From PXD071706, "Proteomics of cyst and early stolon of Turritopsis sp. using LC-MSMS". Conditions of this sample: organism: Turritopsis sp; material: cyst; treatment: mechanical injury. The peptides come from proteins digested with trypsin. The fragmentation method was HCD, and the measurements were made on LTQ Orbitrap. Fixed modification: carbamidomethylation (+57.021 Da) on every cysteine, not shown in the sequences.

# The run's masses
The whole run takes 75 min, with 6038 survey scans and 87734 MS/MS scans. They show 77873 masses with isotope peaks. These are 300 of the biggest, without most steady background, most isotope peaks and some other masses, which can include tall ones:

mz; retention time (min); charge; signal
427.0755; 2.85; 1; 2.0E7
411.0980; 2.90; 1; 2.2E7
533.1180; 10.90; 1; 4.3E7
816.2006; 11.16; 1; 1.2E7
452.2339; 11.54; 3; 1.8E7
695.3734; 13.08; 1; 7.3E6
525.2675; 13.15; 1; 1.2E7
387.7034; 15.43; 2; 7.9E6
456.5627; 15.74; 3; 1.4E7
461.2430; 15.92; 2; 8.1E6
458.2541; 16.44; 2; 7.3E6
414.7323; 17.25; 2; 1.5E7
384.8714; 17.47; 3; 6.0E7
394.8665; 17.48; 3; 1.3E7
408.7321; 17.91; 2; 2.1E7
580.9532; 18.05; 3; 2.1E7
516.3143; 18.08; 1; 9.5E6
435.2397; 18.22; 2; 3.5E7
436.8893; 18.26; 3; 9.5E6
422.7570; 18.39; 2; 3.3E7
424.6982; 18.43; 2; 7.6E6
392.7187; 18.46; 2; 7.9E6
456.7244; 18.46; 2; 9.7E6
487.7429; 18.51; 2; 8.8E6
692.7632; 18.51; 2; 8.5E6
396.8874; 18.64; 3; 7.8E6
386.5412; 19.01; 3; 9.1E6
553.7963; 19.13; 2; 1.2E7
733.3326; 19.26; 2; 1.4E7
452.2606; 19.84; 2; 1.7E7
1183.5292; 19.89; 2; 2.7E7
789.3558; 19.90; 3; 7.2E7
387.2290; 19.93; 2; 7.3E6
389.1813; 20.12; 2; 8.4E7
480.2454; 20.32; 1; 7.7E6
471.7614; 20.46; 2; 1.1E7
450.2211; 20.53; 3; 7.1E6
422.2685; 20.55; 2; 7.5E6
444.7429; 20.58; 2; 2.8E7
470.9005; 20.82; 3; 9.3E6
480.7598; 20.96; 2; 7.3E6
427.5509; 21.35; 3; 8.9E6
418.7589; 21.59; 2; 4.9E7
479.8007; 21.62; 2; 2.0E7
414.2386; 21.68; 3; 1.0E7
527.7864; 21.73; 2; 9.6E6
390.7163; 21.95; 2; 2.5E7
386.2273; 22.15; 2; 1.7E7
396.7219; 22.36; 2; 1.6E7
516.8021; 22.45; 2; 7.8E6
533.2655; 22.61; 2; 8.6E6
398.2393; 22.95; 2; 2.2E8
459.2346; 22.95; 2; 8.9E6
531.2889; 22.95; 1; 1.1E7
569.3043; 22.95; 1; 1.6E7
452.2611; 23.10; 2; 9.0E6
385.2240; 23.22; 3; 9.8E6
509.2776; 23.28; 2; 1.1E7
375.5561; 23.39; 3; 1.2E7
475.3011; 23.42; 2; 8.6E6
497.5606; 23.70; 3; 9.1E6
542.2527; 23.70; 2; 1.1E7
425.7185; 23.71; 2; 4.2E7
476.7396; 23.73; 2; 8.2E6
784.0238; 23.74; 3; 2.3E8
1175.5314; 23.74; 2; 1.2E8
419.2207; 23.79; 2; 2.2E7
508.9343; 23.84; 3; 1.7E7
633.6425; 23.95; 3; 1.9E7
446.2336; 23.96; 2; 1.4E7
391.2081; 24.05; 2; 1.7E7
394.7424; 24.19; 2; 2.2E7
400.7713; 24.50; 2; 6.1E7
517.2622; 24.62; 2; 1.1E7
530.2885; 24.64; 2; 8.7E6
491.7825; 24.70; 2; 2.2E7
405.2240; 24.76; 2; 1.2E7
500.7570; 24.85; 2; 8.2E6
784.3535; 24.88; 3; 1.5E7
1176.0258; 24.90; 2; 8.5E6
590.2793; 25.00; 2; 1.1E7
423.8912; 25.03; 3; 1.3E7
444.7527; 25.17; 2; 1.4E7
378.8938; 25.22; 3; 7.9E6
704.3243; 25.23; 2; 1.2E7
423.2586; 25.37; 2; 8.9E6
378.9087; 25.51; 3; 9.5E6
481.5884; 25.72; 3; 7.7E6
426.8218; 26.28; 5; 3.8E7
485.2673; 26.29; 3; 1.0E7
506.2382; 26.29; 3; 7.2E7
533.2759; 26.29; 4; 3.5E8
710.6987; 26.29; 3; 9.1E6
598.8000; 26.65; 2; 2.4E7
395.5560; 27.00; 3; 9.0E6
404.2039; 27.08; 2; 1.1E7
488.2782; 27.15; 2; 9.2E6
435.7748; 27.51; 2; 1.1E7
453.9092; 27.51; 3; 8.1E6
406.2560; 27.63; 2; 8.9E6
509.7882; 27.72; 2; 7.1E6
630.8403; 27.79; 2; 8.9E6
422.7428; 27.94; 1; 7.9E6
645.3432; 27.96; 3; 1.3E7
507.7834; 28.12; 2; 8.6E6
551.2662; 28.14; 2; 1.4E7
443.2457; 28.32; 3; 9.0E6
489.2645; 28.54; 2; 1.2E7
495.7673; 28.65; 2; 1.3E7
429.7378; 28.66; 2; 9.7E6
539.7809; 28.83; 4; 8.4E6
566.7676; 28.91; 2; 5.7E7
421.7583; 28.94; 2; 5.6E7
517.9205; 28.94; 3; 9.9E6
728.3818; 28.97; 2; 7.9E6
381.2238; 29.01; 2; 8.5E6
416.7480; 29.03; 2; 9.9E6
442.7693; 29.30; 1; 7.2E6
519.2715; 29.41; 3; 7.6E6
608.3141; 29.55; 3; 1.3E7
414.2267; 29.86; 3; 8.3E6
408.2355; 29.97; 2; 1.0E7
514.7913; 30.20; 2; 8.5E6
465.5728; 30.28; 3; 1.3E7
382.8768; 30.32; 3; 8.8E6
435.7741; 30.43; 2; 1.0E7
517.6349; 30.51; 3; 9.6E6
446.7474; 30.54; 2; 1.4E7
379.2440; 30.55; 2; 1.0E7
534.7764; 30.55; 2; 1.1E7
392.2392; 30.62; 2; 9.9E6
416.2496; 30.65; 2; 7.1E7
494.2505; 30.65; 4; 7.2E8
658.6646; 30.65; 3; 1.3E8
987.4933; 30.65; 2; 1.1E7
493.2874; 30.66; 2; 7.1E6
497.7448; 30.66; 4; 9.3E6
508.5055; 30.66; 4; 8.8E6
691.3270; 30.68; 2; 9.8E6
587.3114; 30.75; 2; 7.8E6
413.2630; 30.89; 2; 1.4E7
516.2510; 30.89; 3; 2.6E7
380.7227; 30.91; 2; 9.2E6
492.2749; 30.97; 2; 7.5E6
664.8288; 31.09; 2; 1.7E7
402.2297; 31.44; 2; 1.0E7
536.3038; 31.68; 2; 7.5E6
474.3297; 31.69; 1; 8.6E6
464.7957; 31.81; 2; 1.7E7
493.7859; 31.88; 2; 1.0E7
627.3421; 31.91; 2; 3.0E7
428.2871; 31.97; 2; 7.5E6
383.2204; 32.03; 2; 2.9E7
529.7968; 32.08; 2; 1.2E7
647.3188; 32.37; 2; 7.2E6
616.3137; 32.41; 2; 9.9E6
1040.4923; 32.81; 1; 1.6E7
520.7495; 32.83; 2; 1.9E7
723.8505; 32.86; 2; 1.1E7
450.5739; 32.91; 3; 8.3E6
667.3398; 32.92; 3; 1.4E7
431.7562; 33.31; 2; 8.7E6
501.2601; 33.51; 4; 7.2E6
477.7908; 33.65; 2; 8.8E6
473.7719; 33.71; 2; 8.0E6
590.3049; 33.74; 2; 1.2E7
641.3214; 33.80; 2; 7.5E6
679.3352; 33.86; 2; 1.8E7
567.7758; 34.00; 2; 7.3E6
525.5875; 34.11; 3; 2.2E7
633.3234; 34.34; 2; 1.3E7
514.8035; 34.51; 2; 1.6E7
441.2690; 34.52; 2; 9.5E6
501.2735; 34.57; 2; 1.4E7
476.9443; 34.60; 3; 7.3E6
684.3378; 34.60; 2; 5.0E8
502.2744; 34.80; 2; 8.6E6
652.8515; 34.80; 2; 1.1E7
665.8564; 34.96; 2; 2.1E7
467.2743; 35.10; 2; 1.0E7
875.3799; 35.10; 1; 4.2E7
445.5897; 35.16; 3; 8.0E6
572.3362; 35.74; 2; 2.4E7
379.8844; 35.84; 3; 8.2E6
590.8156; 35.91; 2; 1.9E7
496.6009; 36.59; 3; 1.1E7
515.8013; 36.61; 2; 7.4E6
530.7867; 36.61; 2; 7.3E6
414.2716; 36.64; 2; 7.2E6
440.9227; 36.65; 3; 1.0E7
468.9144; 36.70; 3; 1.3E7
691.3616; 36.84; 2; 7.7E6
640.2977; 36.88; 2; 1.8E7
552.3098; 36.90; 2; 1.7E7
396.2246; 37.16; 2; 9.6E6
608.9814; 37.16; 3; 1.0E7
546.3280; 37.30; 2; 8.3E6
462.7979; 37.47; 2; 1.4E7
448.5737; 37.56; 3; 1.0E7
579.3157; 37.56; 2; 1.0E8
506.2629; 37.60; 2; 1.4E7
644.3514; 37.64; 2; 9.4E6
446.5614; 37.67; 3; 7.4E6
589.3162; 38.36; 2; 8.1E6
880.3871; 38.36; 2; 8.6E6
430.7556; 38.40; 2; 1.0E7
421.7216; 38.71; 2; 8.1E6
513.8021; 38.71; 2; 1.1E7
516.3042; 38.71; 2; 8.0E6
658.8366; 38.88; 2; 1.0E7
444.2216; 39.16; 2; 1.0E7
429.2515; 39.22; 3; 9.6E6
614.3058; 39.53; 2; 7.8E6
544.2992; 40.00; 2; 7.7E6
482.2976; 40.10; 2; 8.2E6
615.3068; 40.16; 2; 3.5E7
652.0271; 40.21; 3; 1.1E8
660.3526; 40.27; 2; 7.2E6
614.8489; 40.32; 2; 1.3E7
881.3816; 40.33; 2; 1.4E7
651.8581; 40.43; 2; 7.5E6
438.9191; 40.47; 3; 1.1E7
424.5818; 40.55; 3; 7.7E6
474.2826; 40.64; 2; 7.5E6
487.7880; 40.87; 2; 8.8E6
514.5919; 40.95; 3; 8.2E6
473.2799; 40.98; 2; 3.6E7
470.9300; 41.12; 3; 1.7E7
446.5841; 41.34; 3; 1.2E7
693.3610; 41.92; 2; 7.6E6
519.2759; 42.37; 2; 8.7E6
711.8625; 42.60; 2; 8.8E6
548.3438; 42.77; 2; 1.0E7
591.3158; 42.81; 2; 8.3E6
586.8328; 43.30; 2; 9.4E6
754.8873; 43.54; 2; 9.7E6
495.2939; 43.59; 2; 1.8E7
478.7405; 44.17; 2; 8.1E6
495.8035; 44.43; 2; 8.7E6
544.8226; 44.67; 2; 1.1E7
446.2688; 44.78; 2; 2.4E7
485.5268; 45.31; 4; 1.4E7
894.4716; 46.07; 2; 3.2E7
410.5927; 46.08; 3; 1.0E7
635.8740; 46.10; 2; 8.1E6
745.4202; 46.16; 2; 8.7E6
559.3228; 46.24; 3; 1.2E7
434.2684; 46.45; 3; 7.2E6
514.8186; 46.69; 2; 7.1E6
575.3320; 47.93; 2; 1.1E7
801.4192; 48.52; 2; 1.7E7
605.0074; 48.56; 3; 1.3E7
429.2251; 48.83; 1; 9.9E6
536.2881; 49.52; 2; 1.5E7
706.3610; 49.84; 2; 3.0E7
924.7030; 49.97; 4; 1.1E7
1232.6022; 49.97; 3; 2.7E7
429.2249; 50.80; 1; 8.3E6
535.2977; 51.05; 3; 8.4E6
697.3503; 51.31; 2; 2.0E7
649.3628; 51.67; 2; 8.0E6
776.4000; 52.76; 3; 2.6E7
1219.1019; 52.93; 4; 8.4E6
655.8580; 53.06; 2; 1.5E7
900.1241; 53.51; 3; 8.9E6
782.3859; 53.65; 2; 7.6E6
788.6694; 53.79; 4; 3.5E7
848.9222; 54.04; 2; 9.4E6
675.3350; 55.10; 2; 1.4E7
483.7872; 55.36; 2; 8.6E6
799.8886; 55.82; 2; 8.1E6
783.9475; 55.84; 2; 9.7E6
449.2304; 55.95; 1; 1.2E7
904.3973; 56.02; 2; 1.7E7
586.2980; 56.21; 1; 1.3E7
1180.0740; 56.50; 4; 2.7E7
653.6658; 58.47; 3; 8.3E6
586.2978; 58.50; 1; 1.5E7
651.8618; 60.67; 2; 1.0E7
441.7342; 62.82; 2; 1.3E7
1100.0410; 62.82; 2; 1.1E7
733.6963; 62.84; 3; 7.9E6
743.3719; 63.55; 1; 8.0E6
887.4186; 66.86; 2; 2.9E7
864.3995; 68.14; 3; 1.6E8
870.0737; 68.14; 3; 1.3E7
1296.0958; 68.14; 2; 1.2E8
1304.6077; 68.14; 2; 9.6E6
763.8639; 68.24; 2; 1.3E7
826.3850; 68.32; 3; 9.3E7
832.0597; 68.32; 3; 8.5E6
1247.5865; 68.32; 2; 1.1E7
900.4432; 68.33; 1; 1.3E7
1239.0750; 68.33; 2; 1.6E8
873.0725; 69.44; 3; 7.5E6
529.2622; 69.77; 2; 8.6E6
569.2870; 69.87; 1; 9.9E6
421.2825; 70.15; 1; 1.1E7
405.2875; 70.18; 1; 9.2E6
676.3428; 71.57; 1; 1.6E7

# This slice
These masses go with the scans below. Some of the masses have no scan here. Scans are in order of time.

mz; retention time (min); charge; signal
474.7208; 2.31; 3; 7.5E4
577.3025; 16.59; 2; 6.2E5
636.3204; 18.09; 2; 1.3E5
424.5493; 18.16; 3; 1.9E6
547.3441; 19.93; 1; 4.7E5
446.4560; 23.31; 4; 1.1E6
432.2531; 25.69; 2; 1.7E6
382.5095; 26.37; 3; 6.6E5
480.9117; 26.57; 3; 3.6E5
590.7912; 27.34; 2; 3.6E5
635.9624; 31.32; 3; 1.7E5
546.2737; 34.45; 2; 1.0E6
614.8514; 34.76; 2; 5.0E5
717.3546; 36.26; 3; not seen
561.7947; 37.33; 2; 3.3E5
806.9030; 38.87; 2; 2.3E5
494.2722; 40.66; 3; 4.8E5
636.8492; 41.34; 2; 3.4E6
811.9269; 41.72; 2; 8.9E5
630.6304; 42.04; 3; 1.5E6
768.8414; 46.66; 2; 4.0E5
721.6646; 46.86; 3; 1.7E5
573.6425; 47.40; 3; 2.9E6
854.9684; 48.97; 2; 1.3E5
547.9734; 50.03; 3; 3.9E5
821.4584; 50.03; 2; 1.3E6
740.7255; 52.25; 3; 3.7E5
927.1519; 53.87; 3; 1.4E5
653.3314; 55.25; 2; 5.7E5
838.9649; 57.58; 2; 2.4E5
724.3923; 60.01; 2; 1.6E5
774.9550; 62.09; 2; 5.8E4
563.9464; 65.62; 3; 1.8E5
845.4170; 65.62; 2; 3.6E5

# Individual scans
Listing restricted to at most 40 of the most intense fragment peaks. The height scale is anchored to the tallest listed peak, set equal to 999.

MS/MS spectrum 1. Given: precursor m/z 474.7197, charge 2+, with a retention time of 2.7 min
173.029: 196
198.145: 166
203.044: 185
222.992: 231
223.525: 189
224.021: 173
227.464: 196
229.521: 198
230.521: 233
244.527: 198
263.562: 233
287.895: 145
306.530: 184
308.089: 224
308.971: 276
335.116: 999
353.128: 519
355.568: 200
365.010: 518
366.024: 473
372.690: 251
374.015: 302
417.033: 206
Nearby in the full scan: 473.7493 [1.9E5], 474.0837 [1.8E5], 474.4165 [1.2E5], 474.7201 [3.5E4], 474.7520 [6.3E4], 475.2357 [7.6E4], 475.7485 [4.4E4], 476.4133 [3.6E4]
Proposed sequence: none found

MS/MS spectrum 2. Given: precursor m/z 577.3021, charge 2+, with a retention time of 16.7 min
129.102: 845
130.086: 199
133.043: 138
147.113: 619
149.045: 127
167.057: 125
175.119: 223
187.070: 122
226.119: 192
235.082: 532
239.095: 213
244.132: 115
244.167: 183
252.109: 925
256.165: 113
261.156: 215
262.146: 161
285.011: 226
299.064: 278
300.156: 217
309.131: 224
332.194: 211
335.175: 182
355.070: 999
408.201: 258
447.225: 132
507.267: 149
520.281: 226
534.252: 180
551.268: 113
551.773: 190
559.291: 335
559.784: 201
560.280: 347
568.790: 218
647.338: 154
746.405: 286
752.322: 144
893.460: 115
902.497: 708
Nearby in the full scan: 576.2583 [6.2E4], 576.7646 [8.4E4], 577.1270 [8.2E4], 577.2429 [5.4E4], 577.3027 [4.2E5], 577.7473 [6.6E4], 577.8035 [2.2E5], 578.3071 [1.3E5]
Proposed sequence: NHGVVLSDANK, probability 0.99
Fragment ions: 147.113 (y1), 261.156 (y2), 332.194 (y3), 447.225 (y4), 534.252 (y5), 647.338 (y6), 746.405 (y7), 902.497 (y9), 520.281 (y10++), 252.109 (b2), 309.131 (b3), 408.201 (b4), 507.267 (b5), 129.102 (y1-H2O), 130.086 (y1-NH3), 244.132 (y2-NH3), 235.082 (b2-NH3), 568.790 (parent-NH3++), 187.070 (int DA), 256.165 (int GVV)

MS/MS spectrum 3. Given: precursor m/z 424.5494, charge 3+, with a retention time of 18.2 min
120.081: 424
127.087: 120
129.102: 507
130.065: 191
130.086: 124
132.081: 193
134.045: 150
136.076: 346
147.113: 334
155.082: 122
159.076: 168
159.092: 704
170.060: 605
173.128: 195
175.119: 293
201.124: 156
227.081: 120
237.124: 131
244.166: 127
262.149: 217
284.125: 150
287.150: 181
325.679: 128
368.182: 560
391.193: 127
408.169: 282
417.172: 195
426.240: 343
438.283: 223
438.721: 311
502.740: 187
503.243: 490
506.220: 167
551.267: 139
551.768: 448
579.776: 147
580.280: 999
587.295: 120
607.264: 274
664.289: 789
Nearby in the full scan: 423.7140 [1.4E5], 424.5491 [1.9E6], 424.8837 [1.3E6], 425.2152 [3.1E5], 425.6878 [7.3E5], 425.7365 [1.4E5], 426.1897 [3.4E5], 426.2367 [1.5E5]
Proposed sequence: LGPEEATENRR, probability 0.80; or none of these, probability 0.20
Fragment ions: 175.119 (y1), 502.740 (y8++), 551.267 (y9++), 579.776 (y10++)

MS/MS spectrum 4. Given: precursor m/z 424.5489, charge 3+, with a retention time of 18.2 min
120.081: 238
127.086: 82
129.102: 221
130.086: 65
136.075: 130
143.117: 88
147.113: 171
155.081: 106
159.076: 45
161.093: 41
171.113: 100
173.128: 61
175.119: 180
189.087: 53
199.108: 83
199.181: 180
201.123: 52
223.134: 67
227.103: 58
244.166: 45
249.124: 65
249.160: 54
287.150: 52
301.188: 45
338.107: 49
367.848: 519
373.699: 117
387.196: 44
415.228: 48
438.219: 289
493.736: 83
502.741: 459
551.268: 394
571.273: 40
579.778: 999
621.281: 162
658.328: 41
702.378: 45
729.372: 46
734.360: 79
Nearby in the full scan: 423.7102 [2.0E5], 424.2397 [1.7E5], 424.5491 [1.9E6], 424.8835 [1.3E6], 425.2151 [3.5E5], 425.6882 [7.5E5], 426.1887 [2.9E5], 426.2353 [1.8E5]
Proposed sequence: LGPEEATENRR, probability 0.99
Fragment ions: 175.119 (y1), 223.134 (y3++), 373.699 (y6++), 438.219 (y7++), 502.741 (y8++), 551.268 (y9++), 367.848 (y9+++), 579.778 (y10++), 171.113 (b2), 658.328 (y5-NH3), 493.736 (y8-H2O++), 143.117 (a2), 127.086 (int GP-CO), 155.081 (int GP), 199.108 (int PE-CO), 227.103 (int PE)

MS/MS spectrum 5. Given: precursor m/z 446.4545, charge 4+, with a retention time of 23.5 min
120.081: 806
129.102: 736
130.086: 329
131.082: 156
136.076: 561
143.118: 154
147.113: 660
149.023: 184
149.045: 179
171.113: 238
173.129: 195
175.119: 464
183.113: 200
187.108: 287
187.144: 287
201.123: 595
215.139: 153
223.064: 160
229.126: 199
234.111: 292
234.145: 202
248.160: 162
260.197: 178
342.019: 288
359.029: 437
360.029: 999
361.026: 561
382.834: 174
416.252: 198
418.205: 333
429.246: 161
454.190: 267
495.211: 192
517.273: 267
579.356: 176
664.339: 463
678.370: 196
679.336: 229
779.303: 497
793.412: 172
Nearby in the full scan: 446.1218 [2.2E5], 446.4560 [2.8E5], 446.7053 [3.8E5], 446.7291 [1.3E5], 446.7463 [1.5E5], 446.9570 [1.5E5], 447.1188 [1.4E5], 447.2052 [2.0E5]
Proposed sequence: HYGHIDCPGHADYIK, probability 0.90
Fragment ions: 147.113 (y1), 260.197 (y2), 495.211 (b4), 454.190 (b12+++), 129.102 (y1-H2O), 130.086 (y1-NH3), 136.076 (imm(Y))

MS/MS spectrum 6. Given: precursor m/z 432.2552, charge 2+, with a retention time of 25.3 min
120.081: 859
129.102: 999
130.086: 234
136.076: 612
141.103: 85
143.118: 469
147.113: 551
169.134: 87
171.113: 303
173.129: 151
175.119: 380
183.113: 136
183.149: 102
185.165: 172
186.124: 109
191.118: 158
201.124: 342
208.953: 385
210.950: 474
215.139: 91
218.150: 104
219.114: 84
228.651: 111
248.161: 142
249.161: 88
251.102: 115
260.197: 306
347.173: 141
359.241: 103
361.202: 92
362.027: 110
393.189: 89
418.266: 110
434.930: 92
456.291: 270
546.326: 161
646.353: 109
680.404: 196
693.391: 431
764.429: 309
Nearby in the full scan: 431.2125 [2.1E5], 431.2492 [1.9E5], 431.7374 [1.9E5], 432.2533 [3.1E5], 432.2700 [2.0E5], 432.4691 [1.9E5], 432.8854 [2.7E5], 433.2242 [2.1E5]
Proposed sequence: VAFQAVTK, probability 0.95
Fragment ions: 147.113 (y1), 248.161 (y2), 418.266 (y4), 546.326 (y5), 693.391 (y6), 764.429 (y7), 171.113 (b2), 129.102 (y1-H2O), 130.086 (y1-NH3), 201.124 (y4-NH3++), 143.118 (a2), 347.173 (int AFQ), 120.081 (imm(F))

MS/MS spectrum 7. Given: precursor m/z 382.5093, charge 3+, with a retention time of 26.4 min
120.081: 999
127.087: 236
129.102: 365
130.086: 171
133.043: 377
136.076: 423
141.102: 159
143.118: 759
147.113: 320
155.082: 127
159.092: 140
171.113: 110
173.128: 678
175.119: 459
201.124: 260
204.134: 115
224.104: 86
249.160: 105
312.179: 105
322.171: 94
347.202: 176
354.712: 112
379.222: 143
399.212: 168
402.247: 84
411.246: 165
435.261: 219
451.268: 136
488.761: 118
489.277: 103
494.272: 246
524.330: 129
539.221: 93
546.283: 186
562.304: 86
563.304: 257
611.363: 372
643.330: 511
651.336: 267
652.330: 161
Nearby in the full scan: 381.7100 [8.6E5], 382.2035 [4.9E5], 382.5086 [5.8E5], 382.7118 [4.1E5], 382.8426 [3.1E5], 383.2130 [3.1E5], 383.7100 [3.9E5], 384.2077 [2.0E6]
Proposed sequence: GIGDCPFSHR, probability 0.99
Fragment ions: 175.119 (y1), 312.179 (y2), 399.212 (y3), 546.283 (y4), 643.330 (y5), 322.171 (y5++), 171.113 (b2), 143.118 (a2), 120.081 (imm(F)), 133.043 (imm(C(cam)))

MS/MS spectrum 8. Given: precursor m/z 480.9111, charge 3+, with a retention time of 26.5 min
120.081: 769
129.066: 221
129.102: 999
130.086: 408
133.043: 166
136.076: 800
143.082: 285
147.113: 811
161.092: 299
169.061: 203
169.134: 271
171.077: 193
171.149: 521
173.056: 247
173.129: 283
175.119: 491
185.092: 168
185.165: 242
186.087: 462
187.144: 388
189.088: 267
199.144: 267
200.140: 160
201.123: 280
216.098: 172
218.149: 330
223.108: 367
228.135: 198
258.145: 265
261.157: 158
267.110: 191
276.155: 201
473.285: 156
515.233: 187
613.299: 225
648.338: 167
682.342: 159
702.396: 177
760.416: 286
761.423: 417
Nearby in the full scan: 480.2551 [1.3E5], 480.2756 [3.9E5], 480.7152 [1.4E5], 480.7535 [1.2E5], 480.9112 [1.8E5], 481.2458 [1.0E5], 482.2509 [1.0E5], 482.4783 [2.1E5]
Proposed sequence: STTLQEVYKDEK, probability 0.80; or none of these, probability 0.20
Fragment ions: 147.113 (y1), 276.155 (y2), 682.342 (y5), 189.088 (b2), 129.102 (y1-H2O), 130.086 (y1-NH3), 258.145 (y2-H2O), 171.077 (b2-H2O), 161.092 (a2), 136.076 (imm(Y))

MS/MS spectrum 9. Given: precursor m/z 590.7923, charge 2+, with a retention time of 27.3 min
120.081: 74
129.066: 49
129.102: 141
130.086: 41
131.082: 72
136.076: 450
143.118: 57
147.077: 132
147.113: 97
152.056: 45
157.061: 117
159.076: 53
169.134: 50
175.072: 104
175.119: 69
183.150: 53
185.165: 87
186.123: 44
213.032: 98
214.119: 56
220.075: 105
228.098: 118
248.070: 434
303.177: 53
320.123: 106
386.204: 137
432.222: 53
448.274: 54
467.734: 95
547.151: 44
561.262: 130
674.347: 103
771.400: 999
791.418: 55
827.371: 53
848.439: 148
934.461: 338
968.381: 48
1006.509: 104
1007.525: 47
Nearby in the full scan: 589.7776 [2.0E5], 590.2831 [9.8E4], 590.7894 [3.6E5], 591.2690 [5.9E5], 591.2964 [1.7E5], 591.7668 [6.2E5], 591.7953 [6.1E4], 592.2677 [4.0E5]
Proposed sequence: SSASGDDLTSLK, probability 0.90
Fragment ions: 147.113 (y1), 448.274 (y4), 791.418 (y7), 848.439 (y8), 1006.509 (y10), 175.072 (b2), 129.102 (y1-H2O), 130.086 (y1-NH3), 157.061 (b2-H2O), 228.098 (b3-H2O), 147.077 (a2)

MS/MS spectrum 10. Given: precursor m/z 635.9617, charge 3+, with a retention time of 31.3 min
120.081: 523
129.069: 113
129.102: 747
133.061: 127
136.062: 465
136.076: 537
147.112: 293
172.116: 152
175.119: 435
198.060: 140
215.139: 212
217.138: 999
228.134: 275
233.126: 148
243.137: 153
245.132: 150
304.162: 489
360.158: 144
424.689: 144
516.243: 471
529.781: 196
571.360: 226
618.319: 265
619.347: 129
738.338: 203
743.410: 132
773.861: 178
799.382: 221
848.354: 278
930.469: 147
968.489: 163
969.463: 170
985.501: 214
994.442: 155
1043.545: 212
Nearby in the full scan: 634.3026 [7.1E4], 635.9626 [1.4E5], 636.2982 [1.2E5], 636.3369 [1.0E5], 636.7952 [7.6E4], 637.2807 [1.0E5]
Proposed sequence: MLDAEDM[Oxidation]VNQVKPDER, probability 0.99
Fragment ions: 175.119 (y1), 304.162 (y2), 516.243 (y4), 743.410 (y6), 985.501 (y8), 738.338 (y12++), 773.861 (y13++), 245.132 (b2), 360.158 (b3), 968.489 (y8-NH3), 217.138 (a2)

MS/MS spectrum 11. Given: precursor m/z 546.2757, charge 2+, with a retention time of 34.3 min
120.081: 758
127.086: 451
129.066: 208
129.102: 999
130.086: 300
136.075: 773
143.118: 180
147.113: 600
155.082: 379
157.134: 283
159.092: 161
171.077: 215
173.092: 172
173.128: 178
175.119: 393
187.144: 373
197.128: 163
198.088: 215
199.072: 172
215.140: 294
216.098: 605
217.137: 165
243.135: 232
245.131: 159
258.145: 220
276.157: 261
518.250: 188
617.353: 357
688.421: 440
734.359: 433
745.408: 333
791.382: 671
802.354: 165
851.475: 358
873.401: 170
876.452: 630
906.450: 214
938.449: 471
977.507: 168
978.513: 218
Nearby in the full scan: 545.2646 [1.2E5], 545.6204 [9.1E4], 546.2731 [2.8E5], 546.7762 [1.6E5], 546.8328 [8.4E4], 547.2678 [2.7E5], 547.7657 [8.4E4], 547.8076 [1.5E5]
Proposed sequence: TNMQDLIEK, probability 0.99
Fragment ions: 147.113 (y1), 276.157 (y2), 617.353 (y5), 745.408 (y6), 876.452 (y7), 216.098 (b2), 129.102 (y1-H2O), 130.086 (y1-NH3), 258.145 (y2-H2O), 198.088 (b2-H2O), 199.072 (b2-NH3)

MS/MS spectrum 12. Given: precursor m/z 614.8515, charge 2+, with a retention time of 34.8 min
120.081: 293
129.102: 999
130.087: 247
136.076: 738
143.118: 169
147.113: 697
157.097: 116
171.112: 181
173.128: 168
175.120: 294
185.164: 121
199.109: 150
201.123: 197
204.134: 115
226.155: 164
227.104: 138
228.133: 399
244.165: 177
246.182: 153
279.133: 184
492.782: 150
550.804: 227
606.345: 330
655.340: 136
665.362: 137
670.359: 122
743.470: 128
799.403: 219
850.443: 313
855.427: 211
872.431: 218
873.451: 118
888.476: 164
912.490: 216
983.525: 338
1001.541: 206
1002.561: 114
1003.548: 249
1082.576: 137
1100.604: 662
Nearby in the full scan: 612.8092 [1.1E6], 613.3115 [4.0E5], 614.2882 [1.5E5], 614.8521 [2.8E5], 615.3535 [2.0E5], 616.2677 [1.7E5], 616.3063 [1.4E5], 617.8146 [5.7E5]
Proposed sequence: KPEMALELAVK, probability 0.99
Fragment ions: 147.113 (y1), 246.182 (y2), 743.470 (y7), 1003.548 (y9), 1100.604 (y10), 550.804 (y10++), 226.155 (b2), 670.359 (b6), 799.403 (b7), 912.490 (b8), 983.525 (b9), 129.102 (y1-H2O), 130.087 (y1-NH3), 606.345 (parent-NH3++)

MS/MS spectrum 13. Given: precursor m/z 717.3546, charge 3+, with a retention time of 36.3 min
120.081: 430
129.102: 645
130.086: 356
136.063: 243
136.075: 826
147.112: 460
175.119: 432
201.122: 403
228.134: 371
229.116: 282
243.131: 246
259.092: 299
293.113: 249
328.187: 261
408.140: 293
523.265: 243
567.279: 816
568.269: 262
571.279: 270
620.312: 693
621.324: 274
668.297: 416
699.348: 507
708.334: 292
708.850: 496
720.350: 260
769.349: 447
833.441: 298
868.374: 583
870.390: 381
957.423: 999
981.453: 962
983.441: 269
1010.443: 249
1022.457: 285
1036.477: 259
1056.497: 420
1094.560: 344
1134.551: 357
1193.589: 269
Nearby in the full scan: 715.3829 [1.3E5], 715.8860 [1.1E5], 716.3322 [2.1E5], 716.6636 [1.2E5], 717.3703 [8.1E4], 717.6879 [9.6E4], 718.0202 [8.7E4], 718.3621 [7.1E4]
Proposed sequence: TTNIHGDEIIVSTTSNYER, probability 0.99
Fragment ions: 175.119 (y1), 668.297 (y5), 769.349 (y6), 870.390 (y7), 957.423 (y8), 1056.497 (y9), 567.279 (b5), 868.374 (b8), 981.453 (b9), 1094.560 (b10), 228.134 (int NI), 243.131 (int EI), 293.113 (int YE), 136.075 (imm(Y))

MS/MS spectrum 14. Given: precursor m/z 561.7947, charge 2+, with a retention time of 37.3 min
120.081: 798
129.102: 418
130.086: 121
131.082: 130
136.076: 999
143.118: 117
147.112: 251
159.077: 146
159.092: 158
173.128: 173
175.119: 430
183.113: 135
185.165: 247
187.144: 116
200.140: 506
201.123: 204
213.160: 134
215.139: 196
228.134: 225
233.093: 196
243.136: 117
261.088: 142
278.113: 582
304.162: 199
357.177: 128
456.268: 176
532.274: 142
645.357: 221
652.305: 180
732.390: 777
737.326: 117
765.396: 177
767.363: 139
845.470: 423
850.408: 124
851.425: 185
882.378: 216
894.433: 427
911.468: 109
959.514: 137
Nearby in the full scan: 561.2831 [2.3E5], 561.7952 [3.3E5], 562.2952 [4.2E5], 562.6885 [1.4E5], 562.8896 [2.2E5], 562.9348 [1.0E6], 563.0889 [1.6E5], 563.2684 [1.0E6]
Proposed sequence: YNISLVEER, probability 0.99
Fragment ions: 175.119 (y1), 304.162 (y2), 532.274 (y4), 645.357 (y5), 732.390 (y6), 845.470 (y7), 959.514 (y8), 278.113 (b2), 261.088 (b2-NH3), 136.076 (imm(Y))

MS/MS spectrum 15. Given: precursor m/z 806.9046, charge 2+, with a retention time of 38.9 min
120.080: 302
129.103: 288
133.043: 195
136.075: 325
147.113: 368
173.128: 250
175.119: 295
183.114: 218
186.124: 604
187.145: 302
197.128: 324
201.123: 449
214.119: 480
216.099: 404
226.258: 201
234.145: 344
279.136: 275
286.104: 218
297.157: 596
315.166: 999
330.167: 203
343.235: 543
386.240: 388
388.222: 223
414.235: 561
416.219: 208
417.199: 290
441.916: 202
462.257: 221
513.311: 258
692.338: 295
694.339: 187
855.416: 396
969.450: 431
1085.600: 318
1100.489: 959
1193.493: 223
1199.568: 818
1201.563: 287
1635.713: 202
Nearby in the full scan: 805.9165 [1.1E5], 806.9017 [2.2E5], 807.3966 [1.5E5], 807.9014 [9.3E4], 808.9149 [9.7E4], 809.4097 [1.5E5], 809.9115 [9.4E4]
Proposed sequence: VTNVVMNYSEVETK, probability 0.99
Fragment ions: 147.113 (y1), 692.338 (y6), 855.416 (y7), 969.450 (y8), 1100.489 (y9), 1199.568 (y10), 201.123 (b2), 315.166 (b3), 414.235 (b4), 513.311 (b5), 129.103 (y1-H2O), 183.114 (b2-H2O), 297.157 (b3-H2O), 173.128 (a2), 386.240 (a4), 186.124 (int NV-CO), 214.119 (int NV), 216.099 (int TN), 330.167 (int VET), 136.075 (imm(Y))

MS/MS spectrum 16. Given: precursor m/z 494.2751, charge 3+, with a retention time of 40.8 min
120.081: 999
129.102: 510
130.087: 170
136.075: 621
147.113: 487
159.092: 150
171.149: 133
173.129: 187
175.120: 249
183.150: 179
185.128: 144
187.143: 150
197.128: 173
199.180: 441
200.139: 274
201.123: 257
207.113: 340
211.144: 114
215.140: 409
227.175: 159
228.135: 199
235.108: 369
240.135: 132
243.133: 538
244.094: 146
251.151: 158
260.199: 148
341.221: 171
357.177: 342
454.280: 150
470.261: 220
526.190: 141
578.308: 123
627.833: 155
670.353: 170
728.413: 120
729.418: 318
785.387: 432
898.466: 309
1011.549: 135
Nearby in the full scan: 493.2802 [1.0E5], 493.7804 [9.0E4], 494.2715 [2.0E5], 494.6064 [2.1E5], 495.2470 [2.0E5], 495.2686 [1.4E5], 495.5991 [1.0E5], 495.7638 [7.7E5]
Proposed sequence: LENLLIDSEGHIK, probability 0.99
Fragment ions: 147.113 (y1), 260.199 (y2), 454.280 (y4), 670.353 (y6), 785.387 (y7), 898.466 (y8), 1011.549 (y9), 243.133 (b2), 357.177 (b3), 470.261 (b4), 129.102 (y1-H2O), 130.087 (y1-NH3), 215.140 (a2), 341.221 (int NLL)

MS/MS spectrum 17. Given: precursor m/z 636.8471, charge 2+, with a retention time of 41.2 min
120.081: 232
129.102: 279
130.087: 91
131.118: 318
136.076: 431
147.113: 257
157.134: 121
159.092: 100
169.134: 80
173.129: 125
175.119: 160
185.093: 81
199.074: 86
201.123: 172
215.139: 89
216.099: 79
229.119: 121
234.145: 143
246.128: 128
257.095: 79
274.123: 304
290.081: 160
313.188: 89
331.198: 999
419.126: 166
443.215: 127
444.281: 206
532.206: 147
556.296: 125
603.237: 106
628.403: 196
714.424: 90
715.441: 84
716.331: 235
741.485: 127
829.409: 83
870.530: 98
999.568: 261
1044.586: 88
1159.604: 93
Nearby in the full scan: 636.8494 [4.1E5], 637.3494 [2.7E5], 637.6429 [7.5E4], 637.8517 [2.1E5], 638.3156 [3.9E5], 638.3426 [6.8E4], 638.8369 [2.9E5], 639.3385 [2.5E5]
Proposed sequence: ICEEIAIIPSK, probability 0.99
Fragment ions: 147.113 (y1), 234.145 (y2), 331.198 (y3), 444.281 (y4), 628.403 (y6), 741.485 (y7), 870.530 (y8), 999.568 (y9), 1159.604 (y10), 274.123 (b2), 532.206 (b4), 716.331 (b6), 829.409 (b7), 129.102 (y1-H2O), 130.087 (y1-NH3), 313.188 (y3-H2O), 246.128 (a2), 185.093 (int PS), 290.081 (int CE), 419.126 (int CEE), 443.215 (int EEIA)

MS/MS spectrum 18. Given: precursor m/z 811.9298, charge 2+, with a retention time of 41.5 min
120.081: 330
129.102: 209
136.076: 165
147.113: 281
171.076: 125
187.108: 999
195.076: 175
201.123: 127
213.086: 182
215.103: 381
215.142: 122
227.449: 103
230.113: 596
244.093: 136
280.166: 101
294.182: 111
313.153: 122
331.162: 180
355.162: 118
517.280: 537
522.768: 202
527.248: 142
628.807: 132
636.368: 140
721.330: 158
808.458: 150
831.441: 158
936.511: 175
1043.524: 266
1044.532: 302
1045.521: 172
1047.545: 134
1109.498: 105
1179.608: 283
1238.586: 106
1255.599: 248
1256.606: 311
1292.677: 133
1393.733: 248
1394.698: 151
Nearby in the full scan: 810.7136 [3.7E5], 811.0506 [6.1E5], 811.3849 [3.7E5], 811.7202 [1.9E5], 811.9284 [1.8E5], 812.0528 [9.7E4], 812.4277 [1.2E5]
Proposed sequence: TQTLDQQTATQLFK, probability 0.99
Fragment ions: 147.113 (y1), 294.182 (y2), 636.368 (y5), 808.458 (y7), 936.511 (y8), 1179.608 (y10), 1292.677 (y11), 1393.733 (y12), 230.113 (b2), 331.162 (b3), 129.102 (y1-H2O), 1047.545 (y9-NH3), 213.086 (b2-NH3), 313.153 (b3-H2O), 120.081 (imm(F))

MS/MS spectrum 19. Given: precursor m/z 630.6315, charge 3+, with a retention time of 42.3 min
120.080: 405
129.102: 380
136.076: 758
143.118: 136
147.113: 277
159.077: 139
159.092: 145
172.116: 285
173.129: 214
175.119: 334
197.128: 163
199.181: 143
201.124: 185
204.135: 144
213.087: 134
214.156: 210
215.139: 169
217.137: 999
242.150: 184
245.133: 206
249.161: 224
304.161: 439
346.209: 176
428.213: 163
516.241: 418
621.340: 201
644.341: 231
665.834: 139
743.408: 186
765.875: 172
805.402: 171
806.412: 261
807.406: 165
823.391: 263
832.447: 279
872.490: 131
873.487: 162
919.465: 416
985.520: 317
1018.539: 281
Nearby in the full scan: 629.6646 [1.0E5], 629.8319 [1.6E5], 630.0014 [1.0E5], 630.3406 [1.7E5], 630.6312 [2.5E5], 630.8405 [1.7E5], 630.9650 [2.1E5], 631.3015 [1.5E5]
Compared with scan 10, this peptide measures about 15.99 Da lighter. The peaks in common include that scan's b2, y1, y2, y4, y6 and y8. Shifted by that mass, divided by the ion's charge: that scan's y13++ to 765.875.
Proposed sequence: MLDAEDMVNQVKPDER, probability 0.99
Fragment ions: 175.119 (y1), 304.161 (y2), 516.241 (y4), 644.341 (y5), 743.408 (y6), 985.520 (y8), 665.834 (y11++), 765.875 (y13++), 823.391 (y14++), 245.133 (b2), 217.137 (a2)

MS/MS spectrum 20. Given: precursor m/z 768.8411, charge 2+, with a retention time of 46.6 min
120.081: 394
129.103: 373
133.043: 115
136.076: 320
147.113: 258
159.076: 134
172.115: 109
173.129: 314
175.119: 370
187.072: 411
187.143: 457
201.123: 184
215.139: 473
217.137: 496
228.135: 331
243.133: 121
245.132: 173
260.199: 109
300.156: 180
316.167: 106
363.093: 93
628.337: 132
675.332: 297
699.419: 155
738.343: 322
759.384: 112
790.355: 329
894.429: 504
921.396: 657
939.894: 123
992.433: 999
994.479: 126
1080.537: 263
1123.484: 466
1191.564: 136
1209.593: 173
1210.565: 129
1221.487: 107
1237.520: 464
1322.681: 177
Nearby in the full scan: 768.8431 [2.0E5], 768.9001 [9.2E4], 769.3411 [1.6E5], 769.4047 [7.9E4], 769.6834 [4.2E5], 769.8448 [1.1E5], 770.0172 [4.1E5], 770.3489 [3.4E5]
Proposed sequence: DALNMAMDEELER, probability 0.99
Fragment ions: 175.119 (y1), 675.332 (y5), 790.355 (y6), 921.396 (y7), 992.433 (y8), 1123.484 (y9), 1237.520 (y10), 187.072 (b2), 300.156 (b3), 159.076 (a2)

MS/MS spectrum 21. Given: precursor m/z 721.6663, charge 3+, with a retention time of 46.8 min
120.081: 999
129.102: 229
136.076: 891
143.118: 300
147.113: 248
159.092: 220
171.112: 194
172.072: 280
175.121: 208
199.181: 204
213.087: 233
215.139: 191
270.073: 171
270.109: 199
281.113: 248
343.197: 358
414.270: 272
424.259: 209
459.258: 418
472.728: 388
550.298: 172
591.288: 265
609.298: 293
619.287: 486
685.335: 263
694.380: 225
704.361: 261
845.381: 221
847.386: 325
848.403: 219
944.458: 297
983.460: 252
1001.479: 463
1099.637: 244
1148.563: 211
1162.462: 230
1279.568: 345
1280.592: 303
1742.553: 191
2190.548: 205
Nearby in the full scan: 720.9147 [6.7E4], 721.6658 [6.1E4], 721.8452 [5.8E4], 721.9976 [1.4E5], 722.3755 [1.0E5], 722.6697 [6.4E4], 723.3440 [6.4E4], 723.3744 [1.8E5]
Proposed sequence: NGDSPYHIMFGPDICGPGTK, probability 0.90
Fragment ions: 147.113 (y1), 459.258 (y5), 619.287 (y6), 847.386 (y8), 944.458 (y9), 472.728 (y9++), 1001.479 (y10), 1148.563 (y11), 1279.568 (y12), 172.072 (b2), 129.102 (y1-H2O), 983.460 (y10-H2O), 270.073 (b3-NH3), 213.087 (int PD), 270.109 (int GPD), 120.081 (imm(F)), 136.076 (imm(Y))

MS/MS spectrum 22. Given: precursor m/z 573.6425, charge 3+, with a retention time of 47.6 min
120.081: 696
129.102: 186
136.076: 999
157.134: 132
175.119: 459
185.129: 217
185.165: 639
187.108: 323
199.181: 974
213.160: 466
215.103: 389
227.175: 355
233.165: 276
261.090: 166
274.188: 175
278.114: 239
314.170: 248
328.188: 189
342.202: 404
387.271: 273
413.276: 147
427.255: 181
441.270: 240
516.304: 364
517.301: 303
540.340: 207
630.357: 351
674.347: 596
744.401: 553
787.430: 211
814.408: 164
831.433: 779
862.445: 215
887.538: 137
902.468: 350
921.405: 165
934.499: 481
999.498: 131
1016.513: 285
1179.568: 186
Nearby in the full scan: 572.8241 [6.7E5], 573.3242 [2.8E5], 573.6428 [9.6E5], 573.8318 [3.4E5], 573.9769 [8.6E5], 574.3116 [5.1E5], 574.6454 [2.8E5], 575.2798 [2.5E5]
Proposed sequence: no confident match

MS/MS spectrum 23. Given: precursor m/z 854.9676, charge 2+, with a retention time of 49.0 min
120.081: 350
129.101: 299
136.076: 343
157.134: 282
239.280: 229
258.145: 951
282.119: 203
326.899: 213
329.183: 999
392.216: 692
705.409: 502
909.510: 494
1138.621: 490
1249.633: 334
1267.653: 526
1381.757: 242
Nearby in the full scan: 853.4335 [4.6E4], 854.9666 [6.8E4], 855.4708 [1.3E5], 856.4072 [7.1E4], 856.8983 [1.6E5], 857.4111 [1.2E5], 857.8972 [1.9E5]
Proposed sequence: TGVAIETQGFTIVTSGK, probability 0.90
Fragment ions: 392.216 (y4), 705.409 (y7), 909.510 (y9), 1138.621 (y11), 1267.653 (y12), 258.145 (b3), 329.183 (b4), 129.101 (y1-H2O), 1249.633 (y12-H2O), 120.081 (imm(F))

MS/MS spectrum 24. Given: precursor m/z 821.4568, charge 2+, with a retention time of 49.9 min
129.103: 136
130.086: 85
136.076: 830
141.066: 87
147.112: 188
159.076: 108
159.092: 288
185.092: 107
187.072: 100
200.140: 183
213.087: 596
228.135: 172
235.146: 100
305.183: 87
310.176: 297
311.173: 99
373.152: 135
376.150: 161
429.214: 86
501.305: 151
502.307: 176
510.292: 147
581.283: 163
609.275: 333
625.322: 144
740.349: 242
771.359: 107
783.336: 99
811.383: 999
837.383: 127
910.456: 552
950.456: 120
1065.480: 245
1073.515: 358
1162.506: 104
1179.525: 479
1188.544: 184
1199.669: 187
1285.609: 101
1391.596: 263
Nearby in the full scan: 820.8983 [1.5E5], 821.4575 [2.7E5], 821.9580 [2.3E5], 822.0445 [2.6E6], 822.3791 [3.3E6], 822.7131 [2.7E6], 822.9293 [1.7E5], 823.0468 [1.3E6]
Proposed sequence: NLTNPNTVIIMIGNK, probability 0.60; or none of these, probability 0.40
Fragment ions: 147.112 (y1), 1199.669 (y11), 228.135 (b2), 129.103 (y1-H2O), 130.086 (y1-NH3), 311.173 (b3-H2O), 200.140 (a2)

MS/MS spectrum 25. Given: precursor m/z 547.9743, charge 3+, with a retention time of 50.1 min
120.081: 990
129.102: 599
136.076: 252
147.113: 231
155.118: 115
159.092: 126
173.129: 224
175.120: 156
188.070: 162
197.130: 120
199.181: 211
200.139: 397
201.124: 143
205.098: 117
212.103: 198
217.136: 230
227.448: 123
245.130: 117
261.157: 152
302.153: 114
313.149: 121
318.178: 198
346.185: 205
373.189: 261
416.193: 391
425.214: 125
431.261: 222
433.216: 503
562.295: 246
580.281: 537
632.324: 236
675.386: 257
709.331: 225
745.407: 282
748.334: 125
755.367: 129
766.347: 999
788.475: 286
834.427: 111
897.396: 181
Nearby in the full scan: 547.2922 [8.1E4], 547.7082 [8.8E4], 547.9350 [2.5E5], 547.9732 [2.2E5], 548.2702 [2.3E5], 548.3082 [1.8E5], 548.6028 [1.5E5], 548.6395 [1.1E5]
Proposed sequence: NLTNPNTVIIMIGNK, probability 0.99
Fragment ions: 147.113 (y1), 261.157 (y2), 318.178 (y3), 431.261 (y4), 562.295 (y5), 675.386 (y6), 788.475 (y7), 755.367 (b7), 129.102 (y1-H2O), 425.214 (b4-H2O), 200.139 (a2), 302.153 (int MIG), 313.149 (int TNP), 416.193 (int MIGN)

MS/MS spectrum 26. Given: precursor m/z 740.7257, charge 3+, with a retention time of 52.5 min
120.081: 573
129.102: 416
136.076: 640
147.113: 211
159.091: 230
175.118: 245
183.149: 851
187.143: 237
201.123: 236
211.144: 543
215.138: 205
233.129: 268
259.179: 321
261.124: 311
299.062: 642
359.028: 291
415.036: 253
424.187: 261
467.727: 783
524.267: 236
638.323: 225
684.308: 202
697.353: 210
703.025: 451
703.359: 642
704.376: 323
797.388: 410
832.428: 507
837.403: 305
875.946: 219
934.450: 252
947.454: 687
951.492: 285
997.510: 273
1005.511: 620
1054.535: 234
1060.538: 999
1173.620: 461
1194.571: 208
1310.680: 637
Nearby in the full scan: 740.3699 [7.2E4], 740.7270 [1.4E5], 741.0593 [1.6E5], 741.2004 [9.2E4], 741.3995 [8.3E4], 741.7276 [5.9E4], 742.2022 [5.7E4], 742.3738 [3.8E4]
Proposed sequence: no peptide assigned

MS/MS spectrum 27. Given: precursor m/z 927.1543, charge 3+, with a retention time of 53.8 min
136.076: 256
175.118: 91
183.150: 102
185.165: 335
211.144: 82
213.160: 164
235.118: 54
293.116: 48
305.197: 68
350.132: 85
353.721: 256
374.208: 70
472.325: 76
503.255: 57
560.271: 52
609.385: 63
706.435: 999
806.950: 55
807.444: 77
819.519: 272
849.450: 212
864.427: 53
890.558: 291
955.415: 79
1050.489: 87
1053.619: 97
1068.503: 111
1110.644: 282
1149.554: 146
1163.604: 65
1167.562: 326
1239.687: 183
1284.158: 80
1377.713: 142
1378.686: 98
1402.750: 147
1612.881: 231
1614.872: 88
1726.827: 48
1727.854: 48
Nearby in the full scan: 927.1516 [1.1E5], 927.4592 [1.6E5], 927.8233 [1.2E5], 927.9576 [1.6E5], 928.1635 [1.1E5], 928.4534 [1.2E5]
Proposed sequence: VLDSGDGVSHTVPIYEGYALPHAILR, probability 0.50; or VLDSGDGVSHTVPIYEGYALPHAIIR, probability 0.50
Fragment ions (top candidate): 175.118 (y1), 472.325 (y4), 609.385 (y5), 305.197 (y5++), 706.435 (y6), 353.721 (y6++), 819.519 (y7), 890.558 (y8), 1053.619 (y9), 1110.644 (y10), 1239.687 (y11), 1402.750 (y12), 1612.881 (y14), 806.950 (y14++), 1284.158 (y24++), 213.160 (b2), 1068.503 (b11), 1167.562 (b12), 1377.713 (b14), 1726.827 (b17), 1050.489 (b11-H2O), 1149.554 (b12-H2O), 185.165 (a2), 183.150 (int PI-CO), 211.144 (int PI), 235.118 (int PH), 293.116 (int YE), 350.132 (int YEG), 374.208 (int PIY), 560.271 (int PIYEG), 136.076 (imm(Y))

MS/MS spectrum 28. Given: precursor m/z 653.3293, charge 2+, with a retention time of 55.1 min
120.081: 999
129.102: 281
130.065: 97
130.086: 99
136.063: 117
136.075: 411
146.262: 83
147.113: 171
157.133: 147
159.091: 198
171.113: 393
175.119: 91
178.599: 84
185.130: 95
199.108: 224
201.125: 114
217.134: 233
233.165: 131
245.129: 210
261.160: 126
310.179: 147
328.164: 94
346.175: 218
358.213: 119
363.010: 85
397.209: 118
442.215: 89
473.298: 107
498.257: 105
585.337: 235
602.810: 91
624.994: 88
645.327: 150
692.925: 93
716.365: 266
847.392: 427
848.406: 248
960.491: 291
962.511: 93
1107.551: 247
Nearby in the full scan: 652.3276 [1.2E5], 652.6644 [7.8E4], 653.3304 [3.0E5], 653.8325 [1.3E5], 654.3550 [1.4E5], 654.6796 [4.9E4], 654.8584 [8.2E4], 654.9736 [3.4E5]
Proposed sequence: TPFLMAFTSYK, probability 0.99
Fragment ions: 147.113 (y1), 310.179 (y2), 397.209 (y3), 498.257 (y4), 645.327 (y5), 716.365 (y6), 960.491 (y8), 1107.551 (y9), 602.810 (y10++), 199.108 (b2), 346.175 (b3), 129.102 (y1-H2O), 130.086 (y1-NH3), 328.164 (b3-H2O), 171.113 (a2), 217.134 (int PF-CO), 233.165 (int FL-CO), 245.129 (int PF), 261.160 (int FL), 358.213 (int PFL), 120.081 (imm(F)), 136.075 (imm(Y))

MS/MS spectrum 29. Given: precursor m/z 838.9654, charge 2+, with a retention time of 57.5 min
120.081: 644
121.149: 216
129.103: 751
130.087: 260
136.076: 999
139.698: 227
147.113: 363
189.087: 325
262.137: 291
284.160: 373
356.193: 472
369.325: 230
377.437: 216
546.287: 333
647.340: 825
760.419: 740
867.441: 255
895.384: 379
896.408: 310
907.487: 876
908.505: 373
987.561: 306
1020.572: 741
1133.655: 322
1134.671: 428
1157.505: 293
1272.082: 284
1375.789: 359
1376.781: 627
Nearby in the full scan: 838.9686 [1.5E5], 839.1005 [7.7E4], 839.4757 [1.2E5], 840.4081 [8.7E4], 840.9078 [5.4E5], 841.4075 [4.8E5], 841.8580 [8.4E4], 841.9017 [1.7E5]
Proposed sequence: STIGGQLLFLTGQVDK, probability 0.99
Fragment ions: 147.113 (y1), 262.137 (y2), 546.287 (y5), 647.340 (y6), 760.419 (y7), 907.487 (y8), 1020.572 (y9), 1133.655 (y10), 189.087 (b2), 129.103 (y1-H2O), 130.087 (y1-NH3), 284.160 (b3-H2O), 356.193 (int IGGQ), 120.081 (imm(F))

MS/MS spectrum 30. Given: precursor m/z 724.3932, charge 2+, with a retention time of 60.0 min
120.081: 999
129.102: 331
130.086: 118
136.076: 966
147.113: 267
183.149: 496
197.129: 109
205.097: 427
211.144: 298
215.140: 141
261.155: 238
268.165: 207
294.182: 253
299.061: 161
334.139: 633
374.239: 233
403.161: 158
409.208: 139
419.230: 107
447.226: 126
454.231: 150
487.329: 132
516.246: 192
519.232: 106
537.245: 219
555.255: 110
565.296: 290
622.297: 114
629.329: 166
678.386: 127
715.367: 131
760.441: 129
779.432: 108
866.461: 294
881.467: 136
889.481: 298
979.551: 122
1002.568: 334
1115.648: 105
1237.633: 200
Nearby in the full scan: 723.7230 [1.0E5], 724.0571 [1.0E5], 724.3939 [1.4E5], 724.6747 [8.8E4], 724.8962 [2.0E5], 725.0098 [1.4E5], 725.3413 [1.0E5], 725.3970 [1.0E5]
Proposed sequence: [Delta:H(2)C(2)]-LAGADIESYLLEK, probability 0.35; or none of these, probability 0.65
Fragment ions: 147.113 (y1), 881.467 (y7), 1237.633 (y11), 211.144 (b2), 268.165 (b3), 454.231 (b5), 129.102 (y1-H2O), 130.086 (y1-NH3), 183.149 (a2), 136.076 (imm(Y))

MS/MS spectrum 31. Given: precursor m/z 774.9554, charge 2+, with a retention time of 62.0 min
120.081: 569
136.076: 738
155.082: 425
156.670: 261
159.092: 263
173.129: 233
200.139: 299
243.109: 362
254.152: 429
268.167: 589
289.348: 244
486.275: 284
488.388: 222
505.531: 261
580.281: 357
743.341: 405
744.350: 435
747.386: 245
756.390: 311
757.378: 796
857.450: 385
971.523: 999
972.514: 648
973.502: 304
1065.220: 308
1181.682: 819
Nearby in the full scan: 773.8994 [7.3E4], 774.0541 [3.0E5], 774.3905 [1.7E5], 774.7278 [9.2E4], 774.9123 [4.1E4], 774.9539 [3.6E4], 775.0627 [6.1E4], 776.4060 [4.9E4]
Proposed sequence: VPGLPIPVENMILR at M+1, probability 0.50; or none of these, probability 0.50
Fragment ions: 971.523 (y8), 486.275 (y8++), 1181.682 (y10), 254.152 (b3), 857.450 (y7-NH3), 268.167 (int PGL)

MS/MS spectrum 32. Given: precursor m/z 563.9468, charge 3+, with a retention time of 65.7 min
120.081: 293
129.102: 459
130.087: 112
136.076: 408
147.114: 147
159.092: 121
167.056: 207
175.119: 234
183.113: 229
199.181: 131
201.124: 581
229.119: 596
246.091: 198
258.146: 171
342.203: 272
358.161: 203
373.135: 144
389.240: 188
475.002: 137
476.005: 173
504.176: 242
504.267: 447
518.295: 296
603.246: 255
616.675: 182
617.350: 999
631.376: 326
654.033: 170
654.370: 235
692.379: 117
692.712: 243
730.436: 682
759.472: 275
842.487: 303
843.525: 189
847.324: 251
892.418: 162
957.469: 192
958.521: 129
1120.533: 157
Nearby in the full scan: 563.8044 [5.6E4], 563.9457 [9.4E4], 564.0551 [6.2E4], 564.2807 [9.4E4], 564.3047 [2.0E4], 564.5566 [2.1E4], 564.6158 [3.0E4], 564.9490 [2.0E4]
Proposed sequence: MNEEVEDLLLDLEK, probability 0.99
Fragment ions: 147.114 (y1), 389.240 (y3), 504.267 (y4), 617.350 (y5), 730.436 (y6), 843.525 (y7), 246.091 (b2), 504.176 (b4), 603.246 (b5), 847.324 (b7), 129.102 (y1-H2O), 130.087 (y1-NH3), 258.146 (y2-H2O), 342.203 (int DLL), 358.161 (int EEV), 373.135 (int NEE)

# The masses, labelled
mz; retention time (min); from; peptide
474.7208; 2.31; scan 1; unassigned
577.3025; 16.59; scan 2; NHGVVLSDANK
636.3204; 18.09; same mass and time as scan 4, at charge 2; LGPEEATENRR
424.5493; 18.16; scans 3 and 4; LGPEEATENRR
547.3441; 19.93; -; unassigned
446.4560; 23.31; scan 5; HYGHIDCPGHADYIK
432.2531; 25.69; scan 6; VAFQAVTK
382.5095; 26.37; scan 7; GIGDCPFSHR
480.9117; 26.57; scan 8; STTLQEVYKDEK (uncertain)
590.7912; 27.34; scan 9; SSASGDDLTSLK
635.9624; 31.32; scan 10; MLDAEDM[Oxidation]VNQVKPDER
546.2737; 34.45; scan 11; TNMQDLIEK
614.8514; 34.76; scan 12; KPEMALELAVK
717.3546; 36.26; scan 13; TTNIHGDEIIVSTTSNYER
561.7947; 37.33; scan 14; YNISLVEER
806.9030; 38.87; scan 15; VTNVVMNYSEVETK
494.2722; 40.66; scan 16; LENLLIDSEGHIK
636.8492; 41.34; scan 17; ICEEIAIIPSK
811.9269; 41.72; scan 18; TQTLDQQTATQLFK
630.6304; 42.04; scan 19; MLDAEDMVNQVKPDER
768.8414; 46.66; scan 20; DALNMAMDEELER
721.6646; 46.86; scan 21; NGDSPYHIMFGPDICGPGTK
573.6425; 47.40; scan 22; unassigned
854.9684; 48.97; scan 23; TGVAIETQGFTIVTSGK
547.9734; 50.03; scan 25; NLTNPNTVIIMIGNK
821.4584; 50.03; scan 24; NLTNPNTVIIMIGNK (uncertain)
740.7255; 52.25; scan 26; unassigned
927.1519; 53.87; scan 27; VLDSGDGVSHTVPIYEGYALPHAILR (I or L uncertain)
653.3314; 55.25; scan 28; TPFLMAFTSYK
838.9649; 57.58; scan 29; STIGGQLLFLTGQVDK
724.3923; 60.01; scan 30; [Delta:H(2)C(2)]-LAGADIESYLLEK (only a guess)
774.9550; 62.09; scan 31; VPGLPIPVENMILR at M+1 (uncertain)
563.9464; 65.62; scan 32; MNEEVEDLLLDLEK
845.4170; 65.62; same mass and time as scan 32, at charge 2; MNEEVEDLLLDLEK